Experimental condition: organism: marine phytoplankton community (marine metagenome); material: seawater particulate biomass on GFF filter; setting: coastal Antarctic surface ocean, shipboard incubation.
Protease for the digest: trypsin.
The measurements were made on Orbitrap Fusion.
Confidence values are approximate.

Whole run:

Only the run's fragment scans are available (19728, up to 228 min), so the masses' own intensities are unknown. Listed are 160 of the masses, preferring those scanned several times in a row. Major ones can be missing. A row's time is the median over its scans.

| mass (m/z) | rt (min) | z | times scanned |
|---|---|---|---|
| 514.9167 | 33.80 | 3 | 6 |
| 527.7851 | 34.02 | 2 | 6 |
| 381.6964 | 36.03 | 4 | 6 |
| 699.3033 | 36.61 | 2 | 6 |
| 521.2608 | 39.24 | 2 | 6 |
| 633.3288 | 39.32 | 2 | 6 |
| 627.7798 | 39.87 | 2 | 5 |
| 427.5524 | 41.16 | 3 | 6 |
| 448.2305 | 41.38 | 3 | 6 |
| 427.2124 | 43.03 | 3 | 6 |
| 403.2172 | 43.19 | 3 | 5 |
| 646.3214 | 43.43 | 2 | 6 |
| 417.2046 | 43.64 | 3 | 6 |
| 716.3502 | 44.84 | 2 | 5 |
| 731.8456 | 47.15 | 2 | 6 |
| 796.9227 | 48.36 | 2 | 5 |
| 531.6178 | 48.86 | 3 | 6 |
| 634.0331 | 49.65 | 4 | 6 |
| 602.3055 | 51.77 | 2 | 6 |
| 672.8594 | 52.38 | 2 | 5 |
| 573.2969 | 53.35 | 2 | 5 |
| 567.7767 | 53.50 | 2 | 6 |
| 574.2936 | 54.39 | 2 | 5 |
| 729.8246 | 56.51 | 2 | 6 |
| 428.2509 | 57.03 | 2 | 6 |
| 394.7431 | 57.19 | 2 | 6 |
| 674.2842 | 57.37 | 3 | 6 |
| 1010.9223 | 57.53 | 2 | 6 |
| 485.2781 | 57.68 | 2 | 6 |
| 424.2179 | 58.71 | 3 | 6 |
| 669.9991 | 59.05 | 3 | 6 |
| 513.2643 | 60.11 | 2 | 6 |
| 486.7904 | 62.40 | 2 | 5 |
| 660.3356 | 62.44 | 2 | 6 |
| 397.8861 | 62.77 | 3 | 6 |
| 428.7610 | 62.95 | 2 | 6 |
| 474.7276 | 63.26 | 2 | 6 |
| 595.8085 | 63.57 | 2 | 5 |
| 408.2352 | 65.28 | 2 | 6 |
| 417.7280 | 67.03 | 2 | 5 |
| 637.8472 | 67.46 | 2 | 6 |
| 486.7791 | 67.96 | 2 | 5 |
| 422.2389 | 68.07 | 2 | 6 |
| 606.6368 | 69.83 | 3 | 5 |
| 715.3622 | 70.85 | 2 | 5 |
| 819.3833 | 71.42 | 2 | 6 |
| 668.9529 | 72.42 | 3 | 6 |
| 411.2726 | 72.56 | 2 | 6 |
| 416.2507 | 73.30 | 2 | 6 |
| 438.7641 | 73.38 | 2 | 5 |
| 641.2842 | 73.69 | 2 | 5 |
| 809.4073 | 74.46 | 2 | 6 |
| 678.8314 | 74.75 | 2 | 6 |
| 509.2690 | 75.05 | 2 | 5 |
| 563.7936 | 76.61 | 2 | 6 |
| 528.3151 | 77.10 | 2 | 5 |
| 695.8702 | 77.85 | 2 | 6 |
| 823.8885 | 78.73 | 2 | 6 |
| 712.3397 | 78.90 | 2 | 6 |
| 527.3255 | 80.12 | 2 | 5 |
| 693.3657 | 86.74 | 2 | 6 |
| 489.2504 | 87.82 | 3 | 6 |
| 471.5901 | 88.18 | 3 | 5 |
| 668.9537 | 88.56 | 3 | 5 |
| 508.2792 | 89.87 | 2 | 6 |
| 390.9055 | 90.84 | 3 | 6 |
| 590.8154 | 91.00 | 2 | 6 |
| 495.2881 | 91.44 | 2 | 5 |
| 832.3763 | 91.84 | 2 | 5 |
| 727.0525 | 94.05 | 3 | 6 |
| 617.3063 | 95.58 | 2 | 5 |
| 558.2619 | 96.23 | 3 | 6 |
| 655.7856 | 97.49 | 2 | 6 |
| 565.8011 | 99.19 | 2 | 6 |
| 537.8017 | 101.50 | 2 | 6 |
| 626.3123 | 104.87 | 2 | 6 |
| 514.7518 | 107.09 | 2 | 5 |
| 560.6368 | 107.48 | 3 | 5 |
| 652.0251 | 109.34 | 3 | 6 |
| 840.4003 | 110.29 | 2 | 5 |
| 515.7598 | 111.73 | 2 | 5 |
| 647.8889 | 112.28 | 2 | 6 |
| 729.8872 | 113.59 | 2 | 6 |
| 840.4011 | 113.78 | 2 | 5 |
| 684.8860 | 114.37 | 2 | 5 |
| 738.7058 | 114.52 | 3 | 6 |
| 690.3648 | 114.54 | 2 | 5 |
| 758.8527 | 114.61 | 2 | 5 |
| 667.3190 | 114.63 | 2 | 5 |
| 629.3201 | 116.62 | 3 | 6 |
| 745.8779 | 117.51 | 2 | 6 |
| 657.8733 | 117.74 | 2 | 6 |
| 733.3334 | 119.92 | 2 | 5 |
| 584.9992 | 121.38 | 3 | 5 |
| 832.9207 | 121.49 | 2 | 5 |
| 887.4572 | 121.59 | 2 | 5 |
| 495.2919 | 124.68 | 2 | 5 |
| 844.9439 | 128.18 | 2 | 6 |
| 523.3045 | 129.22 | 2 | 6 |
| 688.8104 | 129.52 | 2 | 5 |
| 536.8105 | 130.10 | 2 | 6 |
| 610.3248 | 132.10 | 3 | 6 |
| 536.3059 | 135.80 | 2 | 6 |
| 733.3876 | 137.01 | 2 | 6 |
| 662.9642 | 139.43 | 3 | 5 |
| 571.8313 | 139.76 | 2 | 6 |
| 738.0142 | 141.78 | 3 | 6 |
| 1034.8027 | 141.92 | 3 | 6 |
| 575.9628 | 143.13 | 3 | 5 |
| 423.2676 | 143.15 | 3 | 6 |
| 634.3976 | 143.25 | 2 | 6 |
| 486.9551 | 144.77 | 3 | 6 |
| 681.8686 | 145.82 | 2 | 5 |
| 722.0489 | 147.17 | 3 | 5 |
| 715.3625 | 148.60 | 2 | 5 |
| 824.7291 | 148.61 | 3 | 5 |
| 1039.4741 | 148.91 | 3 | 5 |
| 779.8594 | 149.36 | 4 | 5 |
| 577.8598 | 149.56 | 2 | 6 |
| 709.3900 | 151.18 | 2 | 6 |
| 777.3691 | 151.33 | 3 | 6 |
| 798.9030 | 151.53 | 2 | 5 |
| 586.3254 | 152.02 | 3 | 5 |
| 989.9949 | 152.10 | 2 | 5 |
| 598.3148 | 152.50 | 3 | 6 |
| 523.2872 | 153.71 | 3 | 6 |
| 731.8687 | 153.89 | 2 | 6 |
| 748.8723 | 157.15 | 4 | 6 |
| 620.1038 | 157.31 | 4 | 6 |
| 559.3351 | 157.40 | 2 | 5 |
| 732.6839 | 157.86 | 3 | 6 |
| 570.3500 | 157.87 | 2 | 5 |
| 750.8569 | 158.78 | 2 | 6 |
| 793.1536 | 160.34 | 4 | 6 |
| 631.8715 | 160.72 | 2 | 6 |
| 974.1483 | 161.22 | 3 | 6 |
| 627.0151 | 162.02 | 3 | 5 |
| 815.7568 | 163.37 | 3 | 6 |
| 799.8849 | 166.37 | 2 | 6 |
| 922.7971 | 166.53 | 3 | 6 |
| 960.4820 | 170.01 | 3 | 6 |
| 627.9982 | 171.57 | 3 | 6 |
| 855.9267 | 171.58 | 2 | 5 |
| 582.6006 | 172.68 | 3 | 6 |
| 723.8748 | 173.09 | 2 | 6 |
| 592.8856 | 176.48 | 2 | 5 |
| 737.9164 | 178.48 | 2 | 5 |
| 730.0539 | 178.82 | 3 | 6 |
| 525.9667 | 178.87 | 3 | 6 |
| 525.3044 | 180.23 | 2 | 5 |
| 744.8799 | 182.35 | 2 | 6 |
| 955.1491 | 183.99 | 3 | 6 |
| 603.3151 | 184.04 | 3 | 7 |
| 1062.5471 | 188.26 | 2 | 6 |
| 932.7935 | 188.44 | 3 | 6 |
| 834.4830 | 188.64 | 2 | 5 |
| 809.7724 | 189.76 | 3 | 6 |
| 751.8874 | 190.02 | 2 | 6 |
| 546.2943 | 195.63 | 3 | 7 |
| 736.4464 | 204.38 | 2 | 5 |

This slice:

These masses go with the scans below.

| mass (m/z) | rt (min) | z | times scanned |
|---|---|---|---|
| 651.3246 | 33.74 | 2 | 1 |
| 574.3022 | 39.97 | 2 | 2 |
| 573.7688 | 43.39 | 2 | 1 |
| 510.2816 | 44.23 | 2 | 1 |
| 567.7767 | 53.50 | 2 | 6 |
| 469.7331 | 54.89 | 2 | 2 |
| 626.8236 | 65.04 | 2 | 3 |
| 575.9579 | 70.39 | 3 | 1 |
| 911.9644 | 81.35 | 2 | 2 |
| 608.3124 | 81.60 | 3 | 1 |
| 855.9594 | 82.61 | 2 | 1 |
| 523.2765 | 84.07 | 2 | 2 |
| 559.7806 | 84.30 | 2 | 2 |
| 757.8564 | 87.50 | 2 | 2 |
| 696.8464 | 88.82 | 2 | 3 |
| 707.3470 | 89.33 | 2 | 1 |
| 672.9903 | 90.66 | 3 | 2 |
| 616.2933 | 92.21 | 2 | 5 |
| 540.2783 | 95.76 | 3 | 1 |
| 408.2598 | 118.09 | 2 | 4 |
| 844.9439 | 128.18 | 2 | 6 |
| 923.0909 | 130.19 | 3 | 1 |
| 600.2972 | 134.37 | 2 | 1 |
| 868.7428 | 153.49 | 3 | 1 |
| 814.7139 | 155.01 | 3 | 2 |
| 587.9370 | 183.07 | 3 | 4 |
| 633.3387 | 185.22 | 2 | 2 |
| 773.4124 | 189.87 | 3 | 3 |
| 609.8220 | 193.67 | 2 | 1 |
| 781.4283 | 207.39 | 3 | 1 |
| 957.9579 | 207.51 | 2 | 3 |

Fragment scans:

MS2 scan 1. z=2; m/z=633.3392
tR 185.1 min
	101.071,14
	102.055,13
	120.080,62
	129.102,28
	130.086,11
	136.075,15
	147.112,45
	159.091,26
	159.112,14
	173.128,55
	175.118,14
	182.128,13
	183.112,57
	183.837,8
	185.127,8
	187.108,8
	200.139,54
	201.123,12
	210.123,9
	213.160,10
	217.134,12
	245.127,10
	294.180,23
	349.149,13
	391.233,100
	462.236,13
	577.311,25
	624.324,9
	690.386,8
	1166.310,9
ID: unknown

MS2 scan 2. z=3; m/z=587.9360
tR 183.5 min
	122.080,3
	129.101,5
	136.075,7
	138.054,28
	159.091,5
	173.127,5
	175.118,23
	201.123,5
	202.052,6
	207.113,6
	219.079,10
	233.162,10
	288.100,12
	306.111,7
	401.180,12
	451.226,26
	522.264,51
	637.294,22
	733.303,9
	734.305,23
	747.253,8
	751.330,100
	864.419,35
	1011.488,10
ID: SMSIMNSFINDAFER
Confidence in the match: medium
Other candidates: none
Labelled peaks:
mz,ion
751.330,y_6
522.264,y_4
864.419,y_7
451.226,y_3
175.118,y_1
734.305,y_6-NH3
637.294,y_5
288.100,b_3-H2O
401.180,b_4-H2O
219.079,b_2
1011.488,y_8
733.303,b_7-H2O
306.111,b_3
201.123,int. SI
173.127,int. SI-CO

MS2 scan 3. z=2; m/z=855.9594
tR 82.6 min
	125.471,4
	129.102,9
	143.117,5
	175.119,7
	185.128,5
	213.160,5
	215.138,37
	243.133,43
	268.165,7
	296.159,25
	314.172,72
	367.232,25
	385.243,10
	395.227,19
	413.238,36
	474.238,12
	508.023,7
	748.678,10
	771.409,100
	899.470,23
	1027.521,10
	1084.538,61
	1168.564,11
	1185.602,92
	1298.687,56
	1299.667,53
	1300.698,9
ID: ELAVITGQQPTVNNAR
Confidence in the match: high
Other candidates: none
Labelled peaks:
mz,ion
771.409,y_7
1185.602,y_11
314.172,b_3
1084.538,y_10
1298.687,y_12
243.133,b_2
215.138,a_2
413.238,b_4
296.159,b_3-H2O
899.470,y_8
395.227,b_4-H2O
474.238,y_4
1168.564,y_11-NH3
385.243,a_4
1027.521,y_9
175.119,y_1
185.128,int. LA
213.160,int. VI

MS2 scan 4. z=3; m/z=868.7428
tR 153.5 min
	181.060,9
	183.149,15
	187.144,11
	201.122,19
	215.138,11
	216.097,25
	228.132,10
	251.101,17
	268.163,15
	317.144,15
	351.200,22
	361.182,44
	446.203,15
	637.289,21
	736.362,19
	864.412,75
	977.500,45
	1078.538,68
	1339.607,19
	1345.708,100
ID: SQTFSTYSDNQPAVTIQVFEGER
Confidence in the match: fairly high
Other candidates: none
Labelled peaks:
mz,ion
1345.708,y_12
864.412,y_7
1078.538,y_9
977.500,y_8
361.182,y_3
216.097,b_2
637.289,y_5
201.122,int. VT
736.362,y_6
251.101,int. YS
317.144,b_3
268.163,int. PAV
446.203,b_4-H2O
215.138,int. TI
187.144,int. TI-CO
228.132,int. QV

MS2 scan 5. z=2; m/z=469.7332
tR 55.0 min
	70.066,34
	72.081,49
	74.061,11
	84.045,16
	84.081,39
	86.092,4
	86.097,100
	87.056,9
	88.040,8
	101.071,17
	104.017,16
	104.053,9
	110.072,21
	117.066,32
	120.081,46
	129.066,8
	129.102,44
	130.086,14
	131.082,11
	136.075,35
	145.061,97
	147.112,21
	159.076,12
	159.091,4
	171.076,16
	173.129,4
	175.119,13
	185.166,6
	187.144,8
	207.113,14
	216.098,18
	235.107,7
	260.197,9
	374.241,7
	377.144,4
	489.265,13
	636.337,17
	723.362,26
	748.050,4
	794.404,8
ID: SGASFDNLK
Confidence in the match: high
Other candidates: none
Labelled peaks:
mz,ion
86.097,imm(L/I)
145.061,b_2
120.081,imm(F)
129.102,y_1-H2O
84.081,imm(K-NH3)
117.066,a_2
723.362,y_6
147.112,y_1
216.098,b_3
101.071,int. GA-CO
636.337,y_5
207.113,int. SF-CO
130.086,y_1-NH3
489.265,y_4
159.076,int. AS
131.082,int. AS-CO
260.197,y_2
87.056,imm(N)
129.066,int. GA
88.040,imm(D)
794.404,y_7
374.241,y_3
235.107,int. SF
377.144,int. FDN

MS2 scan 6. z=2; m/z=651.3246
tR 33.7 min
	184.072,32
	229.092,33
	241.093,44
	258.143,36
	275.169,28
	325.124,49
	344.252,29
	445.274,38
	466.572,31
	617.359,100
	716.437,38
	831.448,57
ID: GGGGGGGADVTAAVQK
Confidence in the match: fairly high
Other candidates: none
Labelled peaks:
mz,ion
617.359,y_6
831.448,y_8
325.124,b_6-H2O
445.274,y_4
258.143,y_2-NH3
229.092,b_4
275.169,y_2

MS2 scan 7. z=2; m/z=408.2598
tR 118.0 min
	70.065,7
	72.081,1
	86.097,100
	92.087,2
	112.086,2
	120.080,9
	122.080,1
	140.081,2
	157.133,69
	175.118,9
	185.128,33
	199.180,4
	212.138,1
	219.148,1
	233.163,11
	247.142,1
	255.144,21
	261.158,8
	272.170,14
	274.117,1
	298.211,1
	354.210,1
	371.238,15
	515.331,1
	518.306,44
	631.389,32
ID: ALLFVPR
Confidence in the match: medium
Other candidates: AILFVPR - very low
I/L variants: identical fragment masses.
Labelled peaks (best match):
mz,ion
86.097,imm(L/I)
157.133,a_2
518.306,y_4
185.128,b_2
631.389,y_5
255.144,y_2-NH3
371.238,y_3
272.170,y_2
233.163,int. LF-CO
175.118,y_1
120.080,imm(F)
261.158,int. LF
70.065,imm(P)
112.086,imm(R-NH3)
298.211,b_3
72.081,imm(V)
219.148,int. FV-CO
247.142,int. FV
354.210,y_3-NH3

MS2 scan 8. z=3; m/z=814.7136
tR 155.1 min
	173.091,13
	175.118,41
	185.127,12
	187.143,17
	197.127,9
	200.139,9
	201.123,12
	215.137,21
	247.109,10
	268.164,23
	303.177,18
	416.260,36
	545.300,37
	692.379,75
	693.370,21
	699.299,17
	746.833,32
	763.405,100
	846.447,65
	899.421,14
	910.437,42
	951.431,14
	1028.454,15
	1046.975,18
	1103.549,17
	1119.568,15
ID: ATLTDGAYHDVDSSVM[+15.9949]AFEIAGR
Confidence in the match: fairly high
Other candidates: none
Labelled peaks:
mz,ion
763.405,y_7
692.379,y_6
846.447,y_8-CH4SO
910.437,y_8
175.118,y_1
545.300,y_5
416.260,y_4
268.164,b_3-H2O
215.137,int. TL
303.177,y_3
187.143,int. TL-CO
1119.568,y_11-CH4SO
1028.454,y_19²⁺
173.091,b_2
185.127,int. IA
247.109,int. VM[+15.9949]
197.127,int. TL-H2O

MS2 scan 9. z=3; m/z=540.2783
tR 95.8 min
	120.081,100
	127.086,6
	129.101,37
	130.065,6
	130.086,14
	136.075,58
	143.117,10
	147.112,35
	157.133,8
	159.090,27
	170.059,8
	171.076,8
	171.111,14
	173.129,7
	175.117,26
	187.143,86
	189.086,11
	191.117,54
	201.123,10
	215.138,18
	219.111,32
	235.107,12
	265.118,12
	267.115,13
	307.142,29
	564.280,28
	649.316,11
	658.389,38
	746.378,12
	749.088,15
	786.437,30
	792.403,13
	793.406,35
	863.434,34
ID: none found

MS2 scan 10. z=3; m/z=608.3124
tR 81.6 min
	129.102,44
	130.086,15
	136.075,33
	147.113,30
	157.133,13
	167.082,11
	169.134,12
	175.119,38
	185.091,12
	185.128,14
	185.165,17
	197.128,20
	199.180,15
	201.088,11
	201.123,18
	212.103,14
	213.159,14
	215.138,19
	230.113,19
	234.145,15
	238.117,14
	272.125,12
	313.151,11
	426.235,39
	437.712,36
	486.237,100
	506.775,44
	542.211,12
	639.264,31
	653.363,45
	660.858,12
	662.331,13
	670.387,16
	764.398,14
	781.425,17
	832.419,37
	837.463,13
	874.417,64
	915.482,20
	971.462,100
ID: LPNTLNQAPPDAEEVSK
Confidence in the match: high
Other candidates: none
Labelled peaks:
mz,ion
486.237,y_9²⁺
971.462,y_9
874.417,y_8
653.363,b_6
129.102,y_1-H2O
426.235,b_4
437.712,y_8²⁺
639.264,int. PPDAEE
147.113,y_1
197.128,int. TL-H2O
215.138,int. TL
781.425,b_7
234.145,y_2
130.086,y_1-NH3
212.103,int. PN
764.398,b_7-NH3
662.331,y_6
542.211,int. PDAEE
313.151,int. PNT
201.088,int. AE

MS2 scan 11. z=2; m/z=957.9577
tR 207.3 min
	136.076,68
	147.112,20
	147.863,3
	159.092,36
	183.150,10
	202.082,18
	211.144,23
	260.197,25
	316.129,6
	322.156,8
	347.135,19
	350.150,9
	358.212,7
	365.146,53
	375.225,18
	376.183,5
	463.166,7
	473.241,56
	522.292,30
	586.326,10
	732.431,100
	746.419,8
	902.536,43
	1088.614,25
ID: NSYWEM[+15.9949]WGLPLFDIK
Confidence in the match: high
Other candidates: none
Labelled peaks:
mz,ion
732.431,y_6
136.076,imm(Y)
473.241,int. PLFD
365.146,b_3
902.536,y_8
159.092,imm(W)
522.292,y_4
260.197,y_2
1088.614,y_9
211.144,int. LP
147.112,y_1
347.135,b_3-H2O
375.225,y_3
202.082,b_2
586.326,int. PLFDI
183.150,int. LP-CO
350.150,int. YW
322.156,int. YW-CO
463.166,int. WEM[+15.9949]
358.212,int. PLF
316.129,int. WE

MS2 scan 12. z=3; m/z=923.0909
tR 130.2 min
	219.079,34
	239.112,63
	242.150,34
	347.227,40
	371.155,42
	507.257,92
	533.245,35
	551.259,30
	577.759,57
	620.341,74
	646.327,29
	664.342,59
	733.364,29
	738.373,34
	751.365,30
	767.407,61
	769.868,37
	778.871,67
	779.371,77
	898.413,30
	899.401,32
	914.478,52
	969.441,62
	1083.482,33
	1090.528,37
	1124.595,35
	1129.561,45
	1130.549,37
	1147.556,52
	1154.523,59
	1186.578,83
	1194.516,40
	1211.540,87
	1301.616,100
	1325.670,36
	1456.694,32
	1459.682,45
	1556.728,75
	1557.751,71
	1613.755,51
ID: HTGPGTLSM[+15.9949]ANAGPGTN[+0.9840]GSQFFLC[+57.0215]TVK
Confidence in the match: fairly high
Other candidates: none
Labelled peaks:
mz,ion
1301.616,y_11
507.257,y_4
1211.540,b_13
1186.578,y_10
779.371,y_14²⁺+i
1556.728,y_14
620.341,y_5
778.871,y_14²⁺
239.112,b_2
969.441,b_10
767.407,y_6
1154.523,b_12
664.342,b_7
577.759,b_12²⁺
914.478,y_7
1613.755,y_15
1459.682,y_13
1129.561,y_9
371.155,int. PGTN[+0.9840]
347.227,y_3
1194.516,b_13-NH3
769.868,y_14-H2O²⁺
1090.528,b_12-CH4SO
533.245,b_6-H2O
219.079,int. M[+15.9949]A
1083.482,b_11
551.259,b_6
898.413,b_9
751.365,b_8
733.364,b_8-H2O
646.327,b_7-H2O

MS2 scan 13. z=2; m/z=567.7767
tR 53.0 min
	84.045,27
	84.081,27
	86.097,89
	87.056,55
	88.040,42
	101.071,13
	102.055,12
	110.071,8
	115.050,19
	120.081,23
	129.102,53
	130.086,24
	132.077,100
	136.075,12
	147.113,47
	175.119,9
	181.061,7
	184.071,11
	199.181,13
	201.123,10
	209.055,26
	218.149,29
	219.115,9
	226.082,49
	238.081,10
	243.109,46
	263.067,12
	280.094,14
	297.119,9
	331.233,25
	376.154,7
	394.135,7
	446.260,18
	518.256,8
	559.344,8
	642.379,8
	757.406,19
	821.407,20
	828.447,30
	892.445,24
ID: NQADM[+15.9949]IDLAK
Confidence in the match: high
Other candidates: none
Labelled peaks:
mz,ion
86.097,imm(L/I)
87.056,a_1
129.102,y_1-H2O
226.082,b_2-NH3
147.113,y_1
243.109,b_2
88.040,imm(D)
828.447,y_8-CH4SO
218.149,y_2
84.081,imm(K-NH3)
84.045,imm(Q-NH3)
331.233,y_3
130.086,y_1-NH3
892.445,y_8
821.407,y_7
757.406,y_7-CH4SO
446.260,y_4
101.071,imm(Q)
263.067,int. DM[+15.9949]
201.123,y_2-NH3
297.119,b_3-NH3
642.379,y_6-CH4SO
559.344,y_5
376.154,int. DM[+15.9949]I

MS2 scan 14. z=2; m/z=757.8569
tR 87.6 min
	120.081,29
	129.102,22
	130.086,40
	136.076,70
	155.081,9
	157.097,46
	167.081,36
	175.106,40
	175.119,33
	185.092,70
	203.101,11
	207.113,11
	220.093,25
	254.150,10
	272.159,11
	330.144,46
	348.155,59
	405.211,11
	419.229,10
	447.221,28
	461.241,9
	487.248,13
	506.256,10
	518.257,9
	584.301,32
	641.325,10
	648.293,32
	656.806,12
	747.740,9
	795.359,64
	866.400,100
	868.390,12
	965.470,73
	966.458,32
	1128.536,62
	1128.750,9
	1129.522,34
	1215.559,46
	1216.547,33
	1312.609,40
ID: TTPSYVAFNETER
Confidence in the match: high
Other candidates: none
Labelled peaks:
mz,ion
866.400,y_7
965.470,y_8
136.076,imm(Y)
185.092,b_2-H2O
795.359,y_6
1128.536,y_9
348.155,int. PSY
330.144,int. PSY-H2O
1215.559,y_10
1312.609,y_11
175.106,a_2
175.119,y_1
648.293,y_5
120.081,imm(F)
447.221,int. PSYV
656.806,y_11²⁺
405.211,y_3
272.159,a_3
203.101,b_2
518.257,int. PSYVA

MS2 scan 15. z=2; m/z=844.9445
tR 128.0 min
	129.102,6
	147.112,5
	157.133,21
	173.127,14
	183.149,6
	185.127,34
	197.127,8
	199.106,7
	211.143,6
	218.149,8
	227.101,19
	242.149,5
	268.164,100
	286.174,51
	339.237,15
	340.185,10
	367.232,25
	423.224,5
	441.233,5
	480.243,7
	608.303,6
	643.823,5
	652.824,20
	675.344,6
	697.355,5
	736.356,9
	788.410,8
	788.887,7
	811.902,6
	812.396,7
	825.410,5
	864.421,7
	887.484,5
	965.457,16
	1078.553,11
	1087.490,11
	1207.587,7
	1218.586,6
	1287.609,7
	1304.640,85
ID: ALTVPELTQQM[+15.9949]WGAK
Confidence in the match: medium
Other candidates: none
Labelled peaks:
mz,ion
268.164,b_3-H2O
1304.640,y_11
286.174,b_3
185.127,b_2
367.232,b_4-H2O
157.133,a_2
652.824,y_11²⁺
965.457,y_8
1078.553,y_9
736.356,y_6
218.149,y_2
864.421,y_7
1287.609,y_11-NH3
1207.587,y_10
129.102,y_1-H2O
697.355,int. PELTQQ
147.112,y_1
643.823,y_11-H2O²⁺

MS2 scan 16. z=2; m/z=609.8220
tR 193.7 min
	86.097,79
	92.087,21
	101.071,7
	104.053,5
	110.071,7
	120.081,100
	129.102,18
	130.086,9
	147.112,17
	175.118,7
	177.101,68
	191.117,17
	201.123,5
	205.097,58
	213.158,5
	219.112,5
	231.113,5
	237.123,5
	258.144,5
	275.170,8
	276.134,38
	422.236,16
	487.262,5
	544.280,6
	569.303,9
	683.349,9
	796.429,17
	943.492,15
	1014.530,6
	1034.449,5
ID: GFAFINFFQK
Confidence in the match: high
Other candidates: none
Labelled peaks:
mz,ion
120.081,imm(F)
86.097,imm(L/I)
177.101,a_2
205.097,b_2
276.134,b_3
129.102,y_1-H2O
147.112,y_1
796.429,y_6
191.117,int. FA-CO
422.236,y_3
943.492,y_7
130.086,y_1-NH3
683.349,y_5
569.303,y_4
275.170,y_2
101.071,imm(Q)
1014.530,y_8
258.144,y_2-NH3
219.112,int. FA

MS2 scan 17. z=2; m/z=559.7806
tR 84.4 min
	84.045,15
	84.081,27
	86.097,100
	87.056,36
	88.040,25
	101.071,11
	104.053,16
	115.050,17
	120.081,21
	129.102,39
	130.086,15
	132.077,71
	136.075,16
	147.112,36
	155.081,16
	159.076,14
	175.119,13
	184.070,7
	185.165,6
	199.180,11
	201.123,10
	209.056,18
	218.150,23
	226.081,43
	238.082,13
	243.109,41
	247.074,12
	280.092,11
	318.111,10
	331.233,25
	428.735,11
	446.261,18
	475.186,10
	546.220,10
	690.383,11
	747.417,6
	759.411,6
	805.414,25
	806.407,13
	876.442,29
Against scan 13, the neutral mass is about 15.99 Da lighter. Recurring here: scan 13's b_2, y_1, y_2, y_3 and y_4. Moved by the same mass: scan 13's y_7 to 805.414, y_8 to 876.442.
ID: NQADMIDLAK
Confidence in the match: high
Other candidates: none
Labelled peaks:
mz,ion
86.097,imm(L/I)
226.081,b_2-NH3
243.109,b_2
129.102,y_1-H2O
87.056,a_1
147.112,y_1
876.442,y_8
84.081,imm(K-NH3)
88.040,imm(D)
331.233,y_3
805.414,y_7
218.150,y_2
446.261,y_4
104.053,imm(M)
84.045,imm(Q-NH3)
130.086,y_1-NH3
247.074,int. DM
101.071,imm(Q)
690.383,y_6
201.123,y_2-NH3
318.111,int. ADM
475.186,int. DMID

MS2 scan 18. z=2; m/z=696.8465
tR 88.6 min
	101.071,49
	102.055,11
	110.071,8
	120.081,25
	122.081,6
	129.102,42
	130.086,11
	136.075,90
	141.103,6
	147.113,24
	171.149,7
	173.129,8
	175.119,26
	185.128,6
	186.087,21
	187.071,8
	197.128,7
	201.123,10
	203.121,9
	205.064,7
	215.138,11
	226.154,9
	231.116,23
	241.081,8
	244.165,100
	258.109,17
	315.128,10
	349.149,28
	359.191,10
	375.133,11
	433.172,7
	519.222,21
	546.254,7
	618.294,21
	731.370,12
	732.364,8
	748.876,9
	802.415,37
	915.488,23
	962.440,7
ID: unknown

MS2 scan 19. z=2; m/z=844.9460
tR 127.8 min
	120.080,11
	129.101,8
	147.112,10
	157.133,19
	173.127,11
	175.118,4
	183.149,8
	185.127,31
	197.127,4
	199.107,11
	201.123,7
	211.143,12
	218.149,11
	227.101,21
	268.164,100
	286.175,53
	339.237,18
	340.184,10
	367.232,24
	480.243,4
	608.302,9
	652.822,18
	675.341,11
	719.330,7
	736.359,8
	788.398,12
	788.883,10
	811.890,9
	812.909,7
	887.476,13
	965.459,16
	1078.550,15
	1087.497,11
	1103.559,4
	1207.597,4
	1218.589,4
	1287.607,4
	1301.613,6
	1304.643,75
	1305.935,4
ID: ALTVPELTQQM[+15.9949]WGAK
Confidence in the match: medium
Other candidates: ALTVPELTQQMW[+15.9949]GAK - very low
These differ only in where the modification sits.
Labelled peaks (best match):
mz,ion
268.164,b_3-H2O
1304.643,y_11
286.175,b_3
185.127,b_2
367.232,b_4-H2O
157.133,a_2
652.822,y_11²⁺
965.459,y_8
1078.550,y_9
218.149,y_2
147.112,y_1
608.302,y_5
736.359,y_6
129.101,y_1-H2O
719.330,y_6-NH3
201.123,y_2-NH3
1287.607,y_11-NH3
1207.597,y_10

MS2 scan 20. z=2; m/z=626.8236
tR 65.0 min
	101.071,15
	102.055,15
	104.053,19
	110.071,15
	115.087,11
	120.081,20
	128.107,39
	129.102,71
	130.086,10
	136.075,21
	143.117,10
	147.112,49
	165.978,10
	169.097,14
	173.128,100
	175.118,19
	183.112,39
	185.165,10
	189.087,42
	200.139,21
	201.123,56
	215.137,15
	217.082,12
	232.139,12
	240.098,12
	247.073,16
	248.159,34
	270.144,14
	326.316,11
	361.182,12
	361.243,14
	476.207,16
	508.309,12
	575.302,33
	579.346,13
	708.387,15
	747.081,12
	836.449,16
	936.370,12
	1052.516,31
ID: VTSEQEAFITK
Confidence in the match: high
Other candidates: none
Labelled peaks:
mz,ion
173.128,a_2
129.102,y_1-H2O
201.123,b_2
147.112,y_1
189.087,int. TS
183.112,b_2-H2O
248.159,y_2
1052.516,y_9
120.081,imm(F)
836.449,y_7
101.071,imm(Q)
215.137,int. IT
708.387,y_6
102.055,imm(E)
270.144,b_3-H2O
361.243,y_3
579.346,y_5
217.082,int. SE
508.309,y_4
130.086,y_1-NH3

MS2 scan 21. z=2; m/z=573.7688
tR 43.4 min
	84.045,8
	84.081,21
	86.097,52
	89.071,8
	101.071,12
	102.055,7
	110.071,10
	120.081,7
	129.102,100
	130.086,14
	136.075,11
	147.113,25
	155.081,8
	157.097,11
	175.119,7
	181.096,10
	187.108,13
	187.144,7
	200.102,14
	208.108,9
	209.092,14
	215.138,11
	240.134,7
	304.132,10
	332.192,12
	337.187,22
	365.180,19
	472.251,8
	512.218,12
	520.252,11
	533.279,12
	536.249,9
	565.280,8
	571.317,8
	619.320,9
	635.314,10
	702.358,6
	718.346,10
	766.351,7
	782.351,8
ID: [-17.0265]-QPGVM[+15.9949]VGM[+15.9949]GQK
Confidence in the match: high
Other candidates: none
Labelled peaks:
mz,ion
129.102,y_1-H2O
147.113,y_1
337.187,a_4
84.081,imm(K-NH3)
365.180,b_4
209.092,b_2
130.086,y_1-NH3
332.192,y_3
101.071,imm(Q)
512.218,b_5
635.314,y_6
304.132,int. GVM[+15.9949]
181.096,a_2
536.249,y_5
472.251,y_5-CH4SO
84.045,a_1
782.351,y_7
571.317,y_6-CH4SO

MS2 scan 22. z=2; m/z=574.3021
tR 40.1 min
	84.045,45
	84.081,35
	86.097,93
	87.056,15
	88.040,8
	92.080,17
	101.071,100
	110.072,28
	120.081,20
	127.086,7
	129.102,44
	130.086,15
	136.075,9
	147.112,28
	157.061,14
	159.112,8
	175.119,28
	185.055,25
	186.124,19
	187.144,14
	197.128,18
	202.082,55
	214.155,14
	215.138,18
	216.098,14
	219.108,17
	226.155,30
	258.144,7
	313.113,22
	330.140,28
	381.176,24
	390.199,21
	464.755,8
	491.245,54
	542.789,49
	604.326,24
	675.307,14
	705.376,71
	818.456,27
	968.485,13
ID: SNQITITNEK
Confidence in the match: high
Other candidates: none
Labelled peaks:
mz,ion
101.071,imm(Q)
86.097,imm(L/I)
705.376,y_6
202.082,b_2
491.245,y_4
84.045,imm(E-H2O)
129.102,y_1-H2O
84.081,imm(K-NH3)
330.140,b_3
147.112,y_1
818.456,y_7
185.055,b_2-NH3
604.326,y_5
313.113,b_3-NH3
390.199,y_3
215.138,int. IT
197.128,int. IT-H2O
87.056,imm(N)
130.086,y_1-NH3
187.144,int. IT-CO
216.098,int. TN
464.755,y_8-H2O²⁺
258.144,y_2-H2O

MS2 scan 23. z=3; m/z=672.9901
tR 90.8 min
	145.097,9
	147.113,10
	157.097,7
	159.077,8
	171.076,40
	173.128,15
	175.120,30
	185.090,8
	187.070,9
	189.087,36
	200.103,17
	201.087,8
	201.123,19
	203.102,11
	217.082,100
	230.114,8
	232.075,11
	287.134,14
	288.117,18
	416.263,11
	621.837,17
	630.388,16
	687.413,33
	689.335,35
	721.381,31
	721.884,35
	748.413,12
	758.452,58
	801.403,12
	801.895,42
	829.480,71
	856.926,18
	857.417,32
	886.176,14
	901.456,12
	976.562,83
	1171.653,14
ID: TDAQC[+57.0215]AEAGHFAAGTIIQR
Confidence in the match: high
Other candidates: none
Labelled peaks:
mz,ion
217.082,b_2
976.562,y_9
829.480,y_8
758.452,y_7
189.087,a_2
721.884,y_14²⁺+i
687.413,y_6
721.381,y_14²⁺
175.120,y_1
288.117,b_3
856.926,y_16-NH3²⁺
200.103,int. AQ
630.388,y_5
801.403,y_15²⁺
416.263,y_3
232.075,int. C[+57.0215]A
187.070,int. DA
230.114,int. AGT
201.087,int. AE
159.077,int. GT

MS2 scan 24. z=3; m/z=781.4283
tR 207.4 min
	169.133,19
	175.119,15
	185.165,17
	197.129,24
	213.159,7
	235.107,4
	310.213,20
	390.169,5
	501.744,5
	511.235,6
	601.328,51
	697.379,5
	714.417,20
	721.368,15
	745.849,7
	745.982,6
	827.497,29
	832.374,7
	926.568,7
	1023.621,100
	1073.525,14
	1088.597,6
ID: LVDDPYEVAAFVPVLLPSLER
Confidence in the match: fairly high
Other candidates: none
Labelled peaks:
mz,ion
1023.621,y_9
601.328,y_5
827.497,y_7
197.129,int. VP
714.417,y_6
310.213,int. PVL
169.133,int. VP-CO
185.165,a_2
175.119,y_1
1073.525,b_10
213.159,b_2
926.568,y_8
832.374,b_7
697.379,y_6-NH3
390.169,int. PYE

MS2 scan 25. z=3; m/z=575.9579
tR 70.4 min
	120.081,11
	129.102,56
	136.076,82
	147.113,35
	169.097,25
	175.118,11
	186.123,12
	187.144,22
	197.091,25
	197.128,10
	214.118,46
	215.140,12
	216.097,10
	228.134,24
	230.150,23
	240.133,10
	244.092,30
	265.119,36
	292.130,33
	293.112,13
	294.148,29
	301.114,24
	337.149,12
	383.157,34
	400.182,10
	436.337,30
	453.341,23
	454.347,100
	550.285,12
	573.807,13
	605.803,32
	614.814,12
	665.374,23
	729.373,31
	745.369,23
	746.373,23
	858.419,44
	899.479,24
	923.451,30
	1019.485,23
ID: VNEGVQEAAVHNALM[+15.9949]K
Confidence in the match: fairly high
Other candidates: none
Labelled peaks:
mz,ion
129.102,y_1-H2O
214.118,b_2
147.113,y_1
383.157,b_4-NH3
605.803,y_11-NH3²⁺
729.373,y_6
294.148,y_2
197.091,b_2-NH3
301.114,int. NEG
899.479,y_8
230.150,y_2-CH4SO
665.374,y_6-CH4SO
550.285,y_10²⁺
186.123,a_2
400.182,b_4

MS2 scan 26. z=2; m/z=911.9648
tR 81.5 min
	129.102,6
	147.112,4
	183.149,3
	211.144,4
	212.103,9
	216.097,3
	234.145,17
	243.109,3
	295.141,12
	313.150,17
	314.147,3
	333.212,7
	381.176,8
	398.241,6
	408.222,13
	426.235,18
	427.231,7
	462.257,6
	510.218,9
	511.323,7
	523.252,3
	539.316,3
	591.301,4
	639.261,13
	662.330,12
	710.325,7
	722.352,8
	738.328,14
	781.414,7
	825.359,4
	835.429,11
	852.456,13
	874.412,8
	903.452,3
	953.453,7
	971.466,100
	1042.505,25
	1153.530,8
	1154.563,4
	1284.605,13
The same neutral mass as scan 10, in a different charge state and at about the same time. Recurring here: scan 10's b_4, b_7, y_1, y_2, y_6, y_8 and y_9.
ID: LPNTLNQAPPDAEEVSK
Confidence in the match: high
Other candidates: none
Labelled peaks:
mz,ion
971.466,y_9
1042.505,y_10
426.235,b_4
234.145,y_2
313.150,int. PNT
1284.605,y_12
852.456,b_8
408.222,b_4-H2O
639.261,int. PPDAEE
295.141,int. PNT-H2O
662.330,y_6
835.429,b_8-NH3
212.103,int. PN
510.218,int. PPDAE
381.176,int. APPD
1153.530,y_11-NH3
874.412,y_8
953.453,y_9-H2O
511.323,a_5
781.414,b_7
333.212,y_3
427.231,int. LNQA
129.102,y_1-H2O
462.257,y_4
398.241,a_4
147.112,y_1
591.301,y_5
211.144,b_2
183.149,a_2
314.147,int. NQA
216.097,int. NT
539.316,b_5
243.109,int. NQ
903.452,precursor-NH3²⁺

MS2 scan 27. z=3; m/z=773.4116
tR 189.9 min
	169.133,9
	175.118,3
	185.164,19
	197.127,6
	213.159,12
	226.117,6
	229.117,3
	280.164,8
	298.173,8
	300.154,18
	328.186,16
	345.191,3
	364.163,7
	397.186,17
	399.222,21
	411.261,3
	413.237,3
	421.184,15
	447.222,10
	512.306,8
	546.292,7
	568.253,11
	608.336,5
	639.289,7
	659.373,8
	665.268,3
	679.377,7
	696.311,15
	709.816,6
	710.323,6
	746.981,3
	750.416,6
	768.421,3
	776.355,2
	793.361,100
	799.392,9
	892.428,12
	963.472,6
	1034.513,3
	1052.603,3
ID: VIDALFPVTLGGTAAVPGAFGC[+57.0215]GK
Confidence in the match: high
Other candidates: none
Labelled peaks:
mz,ion
793.361,y_8
399.222,b_4
185.164,a_2
300.154,int. IDA
397.186,y_8²⁺
328.186,b_3
421.184,y_4
696.311,y_7
892.428,y_9
213.159,b_2
568.253,y_5
447.222,int. DALF
169.133,int. PV-CO
280.164,int. PVT-H2O
659.373,b_6
512.306,b_5
298.173,int. PVT
364.163,y_3
639.289,y_6
963.472,y_10
197.127,int. PV
226.117,int. PGA
411.261,int. PVTL
229.117,int. ID
413.237,int. IDAL
1034.513,y_11

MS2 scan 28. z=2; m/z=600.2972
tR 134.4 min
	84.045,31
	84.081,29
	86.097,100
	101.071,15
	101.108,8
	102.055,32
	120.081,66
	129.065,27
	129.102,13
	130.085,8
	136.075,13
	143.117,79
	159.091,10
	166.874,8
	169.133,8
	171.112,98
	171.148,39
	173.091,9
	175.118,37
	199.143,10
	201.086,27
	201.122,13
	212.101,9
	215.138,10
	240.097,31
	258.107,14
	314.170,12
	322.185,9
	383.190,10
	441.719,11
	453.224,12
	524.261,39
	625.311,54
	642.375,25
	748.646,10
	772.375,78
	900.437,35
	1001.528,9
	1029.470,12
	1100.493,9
ID: VAEQFTAMFR
Confidence in the match: high
Other candidates: none
Labelled peaks:
mz,ion
171.112,b_2
143.117,a_2
772.375,y_6
120.081,imm(F)
625.311,y_5
524.261,y_4
175.118,y_1
900.437,y_7
102.055,imm(E)
240.097,int. EQ-H2O
84.045,imm(E-H2O)
201.086,int. AE
101.071,imm(Q)
258.107,int. EQ
1029.470,y_8
453.224,y_3
441.719,y_7-H2O²⁺
1100.493,y_9
322.185,y_2
173.091,int. TA

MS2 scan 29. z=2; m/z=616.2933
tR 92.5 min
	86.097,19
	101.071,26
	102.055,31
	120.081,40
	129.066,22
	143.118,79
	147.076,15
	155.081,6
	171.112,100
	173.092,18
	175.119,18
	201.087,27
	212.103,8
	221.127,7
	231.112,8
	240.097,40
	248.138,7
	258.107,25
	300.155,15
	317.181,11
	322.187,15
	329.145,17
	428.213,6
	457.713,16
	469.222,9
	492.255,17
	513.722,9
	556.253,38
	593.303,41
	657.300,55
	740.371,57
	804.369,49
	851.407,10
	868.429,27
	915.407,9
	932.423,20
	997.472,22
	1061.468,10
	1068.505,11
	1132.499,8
Against scan 28, the neutral mass is about 31.99 Da heavier. Shared peaks include scan 28's b_2, y_1 and y_2. Moved by the same mass: that scan's y_4 to 556.253, y_5 to 657.300, y_6 to 804.369, y_7 to 932.423, y_8 to 1061.468.
ID: VAEQFTAM[+31.9898]FR
Confidence in the match: fairly high
Other candidates: none
Labelled peaks:
mz,ion
171.112,b_2
143.118,a_2
657.300,y_5
804.369,y_6
120.081,imm(F)
240.097,int. EQ-H2O
556.253,y_4
102.055,imm(E)
201.087,int. AE
101.071,imm(Q)
258.107,int. EQ
932.423,y_7
175.119,y_1
173.092,int. TA
329.145,int. AEQ
457.713,y_7-H2O²⁺
322.187,y_2
300.155,b_3
1061.468,y_8
915.407,y_7-NH3
1132.499,y_9
428.213,b_4
155.081,int. TA-H2O

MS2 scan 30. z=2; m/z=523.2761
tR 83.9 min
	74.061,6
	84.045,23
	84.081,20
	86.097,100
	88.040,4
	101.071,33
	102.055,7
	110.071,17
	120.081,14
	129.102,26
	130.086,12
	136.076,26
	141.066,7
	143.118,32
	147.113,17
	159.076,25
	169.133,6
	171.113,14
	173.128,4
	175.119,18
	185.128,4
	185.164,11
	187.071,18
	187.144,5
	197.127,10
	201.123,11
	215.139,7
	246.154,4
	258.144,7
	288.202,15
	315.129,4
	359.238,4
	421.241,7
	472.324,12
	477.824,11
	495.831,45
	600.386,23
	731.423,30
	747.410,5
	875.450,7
ID: DAQMQLLAR
Confidence in the match: high
Other candidates: none
Labelled peaks:
mz,ion
86.097,imm(L/I)
101.071,imm(Q)
731.423,y_6
159.076,a_2
84.045,imm(Q-NH3)
600.386,y_5
175.119,y_1
187.071,b_2
472.324,y_4
315.129,b_3
88.040,a_1
246.154,y_2
359.238,y_3

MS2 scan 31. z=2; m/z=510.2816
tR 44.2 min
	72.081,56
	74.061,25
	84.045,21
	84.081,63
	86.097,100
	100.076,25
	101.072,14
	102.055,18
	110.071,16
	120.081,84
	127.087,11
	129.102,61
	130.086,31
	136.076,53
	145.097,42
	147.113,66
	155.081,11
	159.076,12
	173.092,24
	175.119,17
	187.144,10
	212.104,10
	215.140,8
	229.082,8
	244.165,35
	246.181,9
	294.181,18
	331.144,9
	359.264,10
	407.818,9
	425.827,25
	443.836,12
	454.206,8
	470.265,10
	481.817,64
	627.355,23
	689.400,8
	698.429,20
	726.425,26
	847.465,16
ID: ATGTC[+57.0215]AVLVK
Confidence in the match: high
Other candidates: none
Labelled peaks:
mz,ion
86.097,imm(L/I)
147.113,y_1
84.081,imm(K-NH3)
129.102,y_1-H2O
72.081,imm(V)
145.097,a_2
130.086,y_1-NH3
74.061,imm(T)
173.092,b_2
847.465,y_8
155.081,b_2-H2O
359.264,y_3
212.104,b_3-H2O
331.144,int. C[+57.0215]AV
246.181,y_2
689.400,y_6

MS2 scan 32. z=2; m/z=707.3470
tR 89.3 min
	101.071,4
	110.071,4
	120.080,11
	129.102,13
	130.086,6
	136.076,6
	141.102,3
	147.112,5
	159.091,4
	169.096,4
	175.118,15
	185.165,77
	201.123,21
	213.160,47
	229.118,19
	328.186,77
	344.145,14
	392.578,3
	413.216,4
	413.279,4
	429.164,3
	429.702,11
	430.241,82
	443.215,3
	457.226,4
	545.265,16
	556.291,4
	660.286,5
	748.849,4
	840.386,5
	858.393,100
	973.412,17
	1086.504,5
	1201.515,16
ID: VLDIDPTDDPTGR
Confidence in the match: high
Other candidates: none
Labelled peaks:
mz,ion
858.393,y_8
430.241,y_4
185.165,a_2
328.186,b_3
213.160,b_2
201.123,int. LD-CO
229.118,int. LD
973.412,y_9
1201.515,y_11
545.265,y_5
175.118,y_1
344.145,int. DID
429.702,y_8²⁺
660.286,y_6
840.386,y_8-H2O
1086.504,y_10
457.226,int. LDID
413.216,y_4-NH3
556.291,b_5
429.164,int. DPTD

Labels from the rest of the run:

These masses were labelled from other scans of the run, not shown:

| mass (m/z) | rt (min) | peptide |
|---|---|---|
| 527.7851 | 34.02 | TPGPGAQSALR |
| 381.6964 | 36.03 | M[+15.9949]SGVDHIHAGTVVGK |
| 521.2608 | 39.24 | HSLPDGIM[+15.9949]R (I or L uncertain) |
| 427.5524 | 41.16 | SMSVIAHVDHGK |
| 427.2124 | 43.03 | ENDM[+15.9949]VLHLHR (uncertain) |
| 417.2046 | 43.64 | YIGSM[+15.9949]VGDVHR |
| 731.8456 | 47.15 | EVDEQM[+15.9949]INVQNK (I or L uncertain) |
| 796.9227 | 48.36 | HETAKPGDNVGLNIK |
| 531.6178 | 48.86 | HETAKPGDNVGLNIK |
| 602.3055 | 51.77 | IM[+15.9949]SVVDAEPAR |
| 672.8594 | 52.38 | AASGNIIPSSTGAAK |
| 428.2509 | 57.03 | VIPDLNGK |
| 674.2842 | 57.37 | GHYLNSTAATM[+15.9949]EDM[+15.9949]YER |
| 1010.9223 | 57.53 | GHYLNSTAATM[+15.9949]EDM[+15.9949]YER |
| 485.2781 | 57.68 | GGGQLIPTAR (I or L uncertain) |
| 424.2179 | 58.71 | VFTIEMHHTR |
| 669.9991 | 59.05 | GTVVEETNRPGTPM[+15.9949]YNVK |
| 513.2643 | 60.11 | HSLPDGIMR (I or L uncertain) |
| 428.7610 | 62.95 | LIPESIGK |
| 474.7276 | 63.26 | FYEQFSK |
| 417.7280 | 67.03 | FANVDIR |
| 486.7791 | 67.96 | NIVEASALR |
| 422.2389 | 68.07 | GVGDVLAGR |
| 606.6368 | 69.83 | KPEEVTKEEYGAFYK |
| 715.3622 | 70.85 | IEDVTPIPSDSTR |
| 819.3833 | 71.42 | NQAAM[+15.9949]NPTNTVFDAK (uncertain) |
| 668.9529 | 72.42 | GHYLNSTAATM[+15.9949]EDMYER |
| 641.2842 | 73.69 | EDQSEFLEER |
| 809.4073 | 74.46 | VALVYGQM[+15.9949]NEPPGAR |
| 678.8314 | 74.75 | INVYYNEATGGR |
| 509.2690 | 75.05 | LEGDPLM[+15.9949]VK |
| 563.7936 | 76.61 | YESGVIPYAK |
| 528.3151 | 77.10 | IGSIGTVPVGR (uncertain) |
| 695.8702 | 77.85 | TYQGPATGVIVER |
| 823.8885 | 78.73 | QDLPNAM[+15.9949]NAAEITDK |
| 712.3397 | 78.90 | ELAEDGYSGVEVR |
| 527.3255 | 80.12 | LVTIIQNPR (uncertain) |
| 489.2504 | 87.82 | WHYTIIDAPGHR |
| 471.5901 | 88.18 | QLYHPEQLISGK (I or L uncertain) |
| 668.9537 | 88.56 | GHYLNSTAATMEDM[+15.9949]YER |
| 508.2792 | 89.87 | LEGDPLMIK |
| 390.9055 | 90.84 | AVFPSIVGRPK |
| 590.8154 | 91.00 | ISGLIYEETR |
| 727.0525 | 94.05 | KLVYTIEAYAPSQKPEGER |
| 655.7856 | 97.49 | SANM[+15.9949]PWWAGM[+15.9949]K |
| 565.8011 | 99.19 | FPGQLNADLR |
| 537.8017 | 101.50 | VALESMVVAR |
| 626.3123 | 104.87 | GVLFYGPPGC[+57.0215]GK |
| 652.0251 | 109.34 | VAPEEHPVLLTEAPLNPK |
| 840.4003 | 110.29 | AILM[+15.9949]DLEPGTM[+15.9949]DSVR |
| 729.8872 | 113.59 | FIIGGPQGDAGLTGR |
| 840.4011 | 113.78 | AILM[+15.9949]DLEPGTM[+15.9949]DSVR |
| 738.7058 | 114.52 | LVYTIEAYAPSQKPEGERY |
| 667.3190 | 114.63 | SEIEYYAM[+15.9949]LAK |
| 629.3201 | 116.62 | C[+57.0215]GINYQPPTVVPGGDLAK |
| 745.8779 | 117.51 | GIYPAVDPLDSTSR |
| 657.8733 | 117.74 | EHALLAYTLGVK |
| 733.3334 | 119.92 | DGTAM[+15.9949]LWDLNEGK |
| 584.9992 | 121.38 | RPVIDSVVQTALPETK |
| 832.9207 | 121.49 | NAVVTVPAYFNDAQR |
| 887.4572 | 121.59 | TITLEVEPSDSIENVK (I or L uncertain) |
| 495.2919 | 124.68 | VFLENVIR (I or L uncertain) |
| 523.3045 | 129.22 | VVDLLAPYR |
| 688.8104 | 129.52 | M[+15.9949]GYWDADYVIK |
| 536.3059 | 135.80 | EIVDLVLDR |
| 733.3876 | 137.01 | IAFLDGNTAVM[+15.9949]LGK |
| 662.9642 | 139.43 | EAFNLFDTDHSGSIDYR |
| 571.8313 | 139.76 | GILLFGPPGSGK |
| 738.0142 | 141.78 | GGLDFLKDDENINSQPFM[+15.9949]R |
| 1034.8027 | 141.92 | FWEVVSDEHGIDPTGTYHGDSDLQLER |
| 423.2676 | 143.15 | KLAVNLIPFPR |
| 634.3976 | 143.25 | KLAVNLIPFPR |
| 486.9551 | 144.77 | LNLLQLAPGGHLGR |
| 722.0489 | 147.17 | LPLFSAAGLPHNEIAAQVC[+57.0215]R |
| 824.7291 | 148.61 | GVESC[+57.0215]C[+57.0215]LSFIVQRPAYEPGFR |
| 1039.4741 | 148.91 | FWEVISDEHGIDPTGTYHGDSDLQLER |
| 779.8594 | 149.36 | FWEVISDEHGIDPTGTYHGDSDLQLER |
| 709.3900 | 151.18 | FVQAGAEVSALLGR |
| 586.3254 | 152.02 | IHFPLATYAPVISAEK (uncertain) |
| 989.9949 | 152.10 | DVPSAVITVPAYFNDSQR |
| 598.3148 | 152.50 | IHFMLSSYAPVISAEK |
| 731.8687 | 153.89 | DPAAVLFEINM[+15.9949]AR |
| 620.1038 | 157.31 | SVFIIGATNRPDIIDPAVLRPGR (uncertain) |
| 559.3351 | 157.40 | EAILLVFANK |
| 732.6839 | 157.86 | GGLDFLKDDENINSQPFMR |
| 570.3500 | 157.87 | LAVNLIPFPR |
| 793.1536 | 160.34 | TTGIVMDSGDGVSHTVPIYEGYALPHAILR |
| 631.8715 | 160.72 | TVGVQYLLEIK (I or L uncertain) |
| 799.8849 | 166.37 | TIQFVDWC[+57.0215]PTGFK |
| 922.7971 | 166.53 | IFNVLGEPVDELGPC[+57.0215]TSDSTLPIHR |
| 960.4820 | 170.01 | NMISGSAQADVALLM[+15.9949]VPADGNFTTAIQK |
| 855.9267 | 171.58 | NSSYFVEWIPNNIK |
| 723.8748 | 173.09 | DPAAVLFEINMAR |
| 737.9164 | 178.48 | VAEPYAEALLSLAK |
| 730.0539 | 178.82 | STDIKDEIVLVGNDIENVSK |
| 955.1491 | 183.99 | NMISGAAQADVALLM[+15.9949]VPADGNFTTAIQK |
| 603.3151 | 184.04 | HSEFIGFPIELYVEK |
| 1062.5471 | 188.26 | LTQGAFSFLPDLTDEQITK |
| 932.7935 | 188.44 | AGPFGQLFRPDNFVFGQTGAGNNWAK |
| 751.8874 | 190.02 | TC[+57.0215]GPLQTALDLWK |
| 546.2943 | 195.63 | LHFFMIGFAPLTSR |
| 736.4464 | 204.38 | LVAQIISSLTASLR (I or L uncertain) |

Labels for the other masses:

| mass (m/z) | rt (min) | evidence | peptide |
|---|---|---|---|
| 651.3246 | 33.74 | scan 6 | GGGGGGGADVTAAVQK |
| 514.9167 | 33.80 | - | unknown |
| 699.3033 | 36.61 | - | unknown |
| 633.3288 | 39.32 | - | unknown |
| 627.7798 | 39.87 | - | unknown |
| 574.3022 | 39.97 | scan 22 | SNQITITNEK |
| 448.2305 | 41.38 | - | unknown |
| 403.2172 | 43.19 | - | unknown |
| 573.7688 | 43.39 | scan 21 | [-17.0265]-QPGVM[+15.9949]VGM[+15.9949]GQK |
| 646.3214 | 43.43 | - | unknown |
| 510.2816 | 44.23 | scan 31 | ATGTC[+57.0215]AVLVK |
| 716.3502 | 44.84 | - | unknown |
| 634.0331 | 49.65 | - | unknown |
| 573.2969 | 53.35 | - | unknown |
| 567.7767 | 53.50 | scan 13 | NQADM[+15.9949]IDLAK |
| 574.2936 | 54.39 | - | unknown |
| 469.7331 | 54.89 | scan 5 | SGASFDNLK |
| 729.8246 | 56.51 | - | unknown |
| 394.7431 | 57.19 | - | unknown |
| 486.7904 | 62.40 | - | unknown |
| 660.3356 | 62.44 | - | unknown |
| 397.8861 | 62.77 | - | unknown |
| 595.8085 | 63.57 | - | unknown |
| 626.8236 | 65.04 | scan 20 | VTSEQEAFITK |
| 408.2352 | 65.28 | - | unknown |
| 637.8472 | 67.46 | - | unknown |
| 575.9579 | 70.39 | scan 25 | VNEGVQEAAVHNALM[+15.9949]K |
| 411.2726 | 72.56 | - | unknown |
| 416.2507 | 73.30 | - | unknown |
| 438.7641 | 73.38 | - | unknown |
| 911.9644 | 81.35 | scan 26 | LPNTLNQAPPDAEEVSK |
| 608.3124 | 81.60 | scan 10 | LPNTLNQAPPDAEEVSK |
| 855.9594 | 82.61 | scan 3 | ELAVITGQQPTVNNAR |
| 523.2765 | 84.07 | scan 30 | DAQMQLLAR |
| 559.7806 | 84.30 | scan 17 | NQADMIDLAK |
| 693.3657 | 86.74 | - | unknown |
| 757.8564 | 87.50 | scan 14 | TTPSYVAFNETER |
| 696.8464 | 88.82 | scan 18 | unknown |
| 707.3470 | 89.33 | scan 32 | VLDIDPTDDPTGR |
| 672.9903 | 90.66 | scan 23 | TDAQC[+57.0215]AEAGHFAAGTIIQR |
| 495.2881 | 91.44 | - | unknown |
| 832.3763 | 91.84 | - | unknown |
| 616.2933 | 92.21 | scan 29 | VAEQFTAM[+31.9898]FR |
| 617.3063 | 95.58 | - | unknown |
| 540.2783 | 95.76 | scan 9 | unknown |
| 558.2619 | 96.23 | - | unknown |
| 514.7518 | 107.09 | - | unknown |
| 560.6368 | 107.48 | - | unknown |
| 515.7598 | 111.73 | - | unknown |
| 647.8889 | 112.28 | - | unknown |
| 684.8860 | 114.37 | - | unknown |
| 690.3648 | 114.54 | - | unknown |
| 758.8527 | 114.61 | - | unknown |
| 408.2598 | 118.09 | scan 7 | ALLFVPR (I or L uncertain) |
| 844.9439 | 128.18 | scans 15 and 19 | ALTVPELTQQM[+15.9949]WGAK (uncertain) |
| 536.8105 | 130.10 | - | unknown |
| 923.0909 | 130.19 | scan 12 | HTGPGTLSM[+15.9949]ANAGPGTN[+0.9840]GSQFFLC[+57.0215]TVK |
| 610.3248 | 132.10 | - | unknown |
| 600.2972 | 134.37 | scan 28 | VAEQFTAMFR |
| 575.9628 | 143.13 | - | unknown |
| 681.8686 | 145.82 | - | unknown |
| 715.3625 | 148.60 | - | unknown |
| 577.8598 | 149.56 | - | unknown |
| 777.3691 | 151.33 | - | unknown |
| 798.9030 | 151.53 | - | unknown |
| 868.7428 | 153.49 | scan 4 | SQTFSTYSDNQPAVTIQVFEGER |
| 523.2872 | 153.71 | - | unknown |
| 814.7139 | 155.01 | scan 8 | ATLTDGAYHDVDSSVM[+15.9949]AFEIAGR |
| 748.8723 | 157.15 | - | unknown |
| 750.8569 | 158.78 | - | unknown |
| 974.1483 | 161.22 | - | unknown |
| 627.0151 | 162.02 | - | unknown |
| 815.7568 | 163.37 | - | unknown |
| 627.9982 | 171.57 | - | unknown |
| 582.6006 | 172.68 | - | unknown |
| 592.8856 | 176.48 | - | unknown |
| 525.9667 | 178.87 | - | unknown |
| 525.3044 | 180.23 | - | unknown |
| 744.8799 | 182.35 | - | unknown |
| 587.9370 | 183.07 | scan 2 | SMSIMNSFINDAFER (uncertain) |
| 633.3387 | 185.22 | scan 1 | unknown |
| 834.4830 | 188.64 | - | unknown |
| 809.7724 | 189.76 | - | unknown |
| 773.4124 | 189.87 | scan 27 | VIDALFPVTLGGTAAVPGAFGC[+57.0215]GK |
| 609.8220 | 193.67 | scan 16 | GFAFINFFQK |
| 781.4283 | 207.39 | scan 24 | LVDDPYEVAAFVPVLLPSLER |
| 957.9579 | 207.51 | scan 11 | NSYWEM[+15.9949]WGLPLFDIK |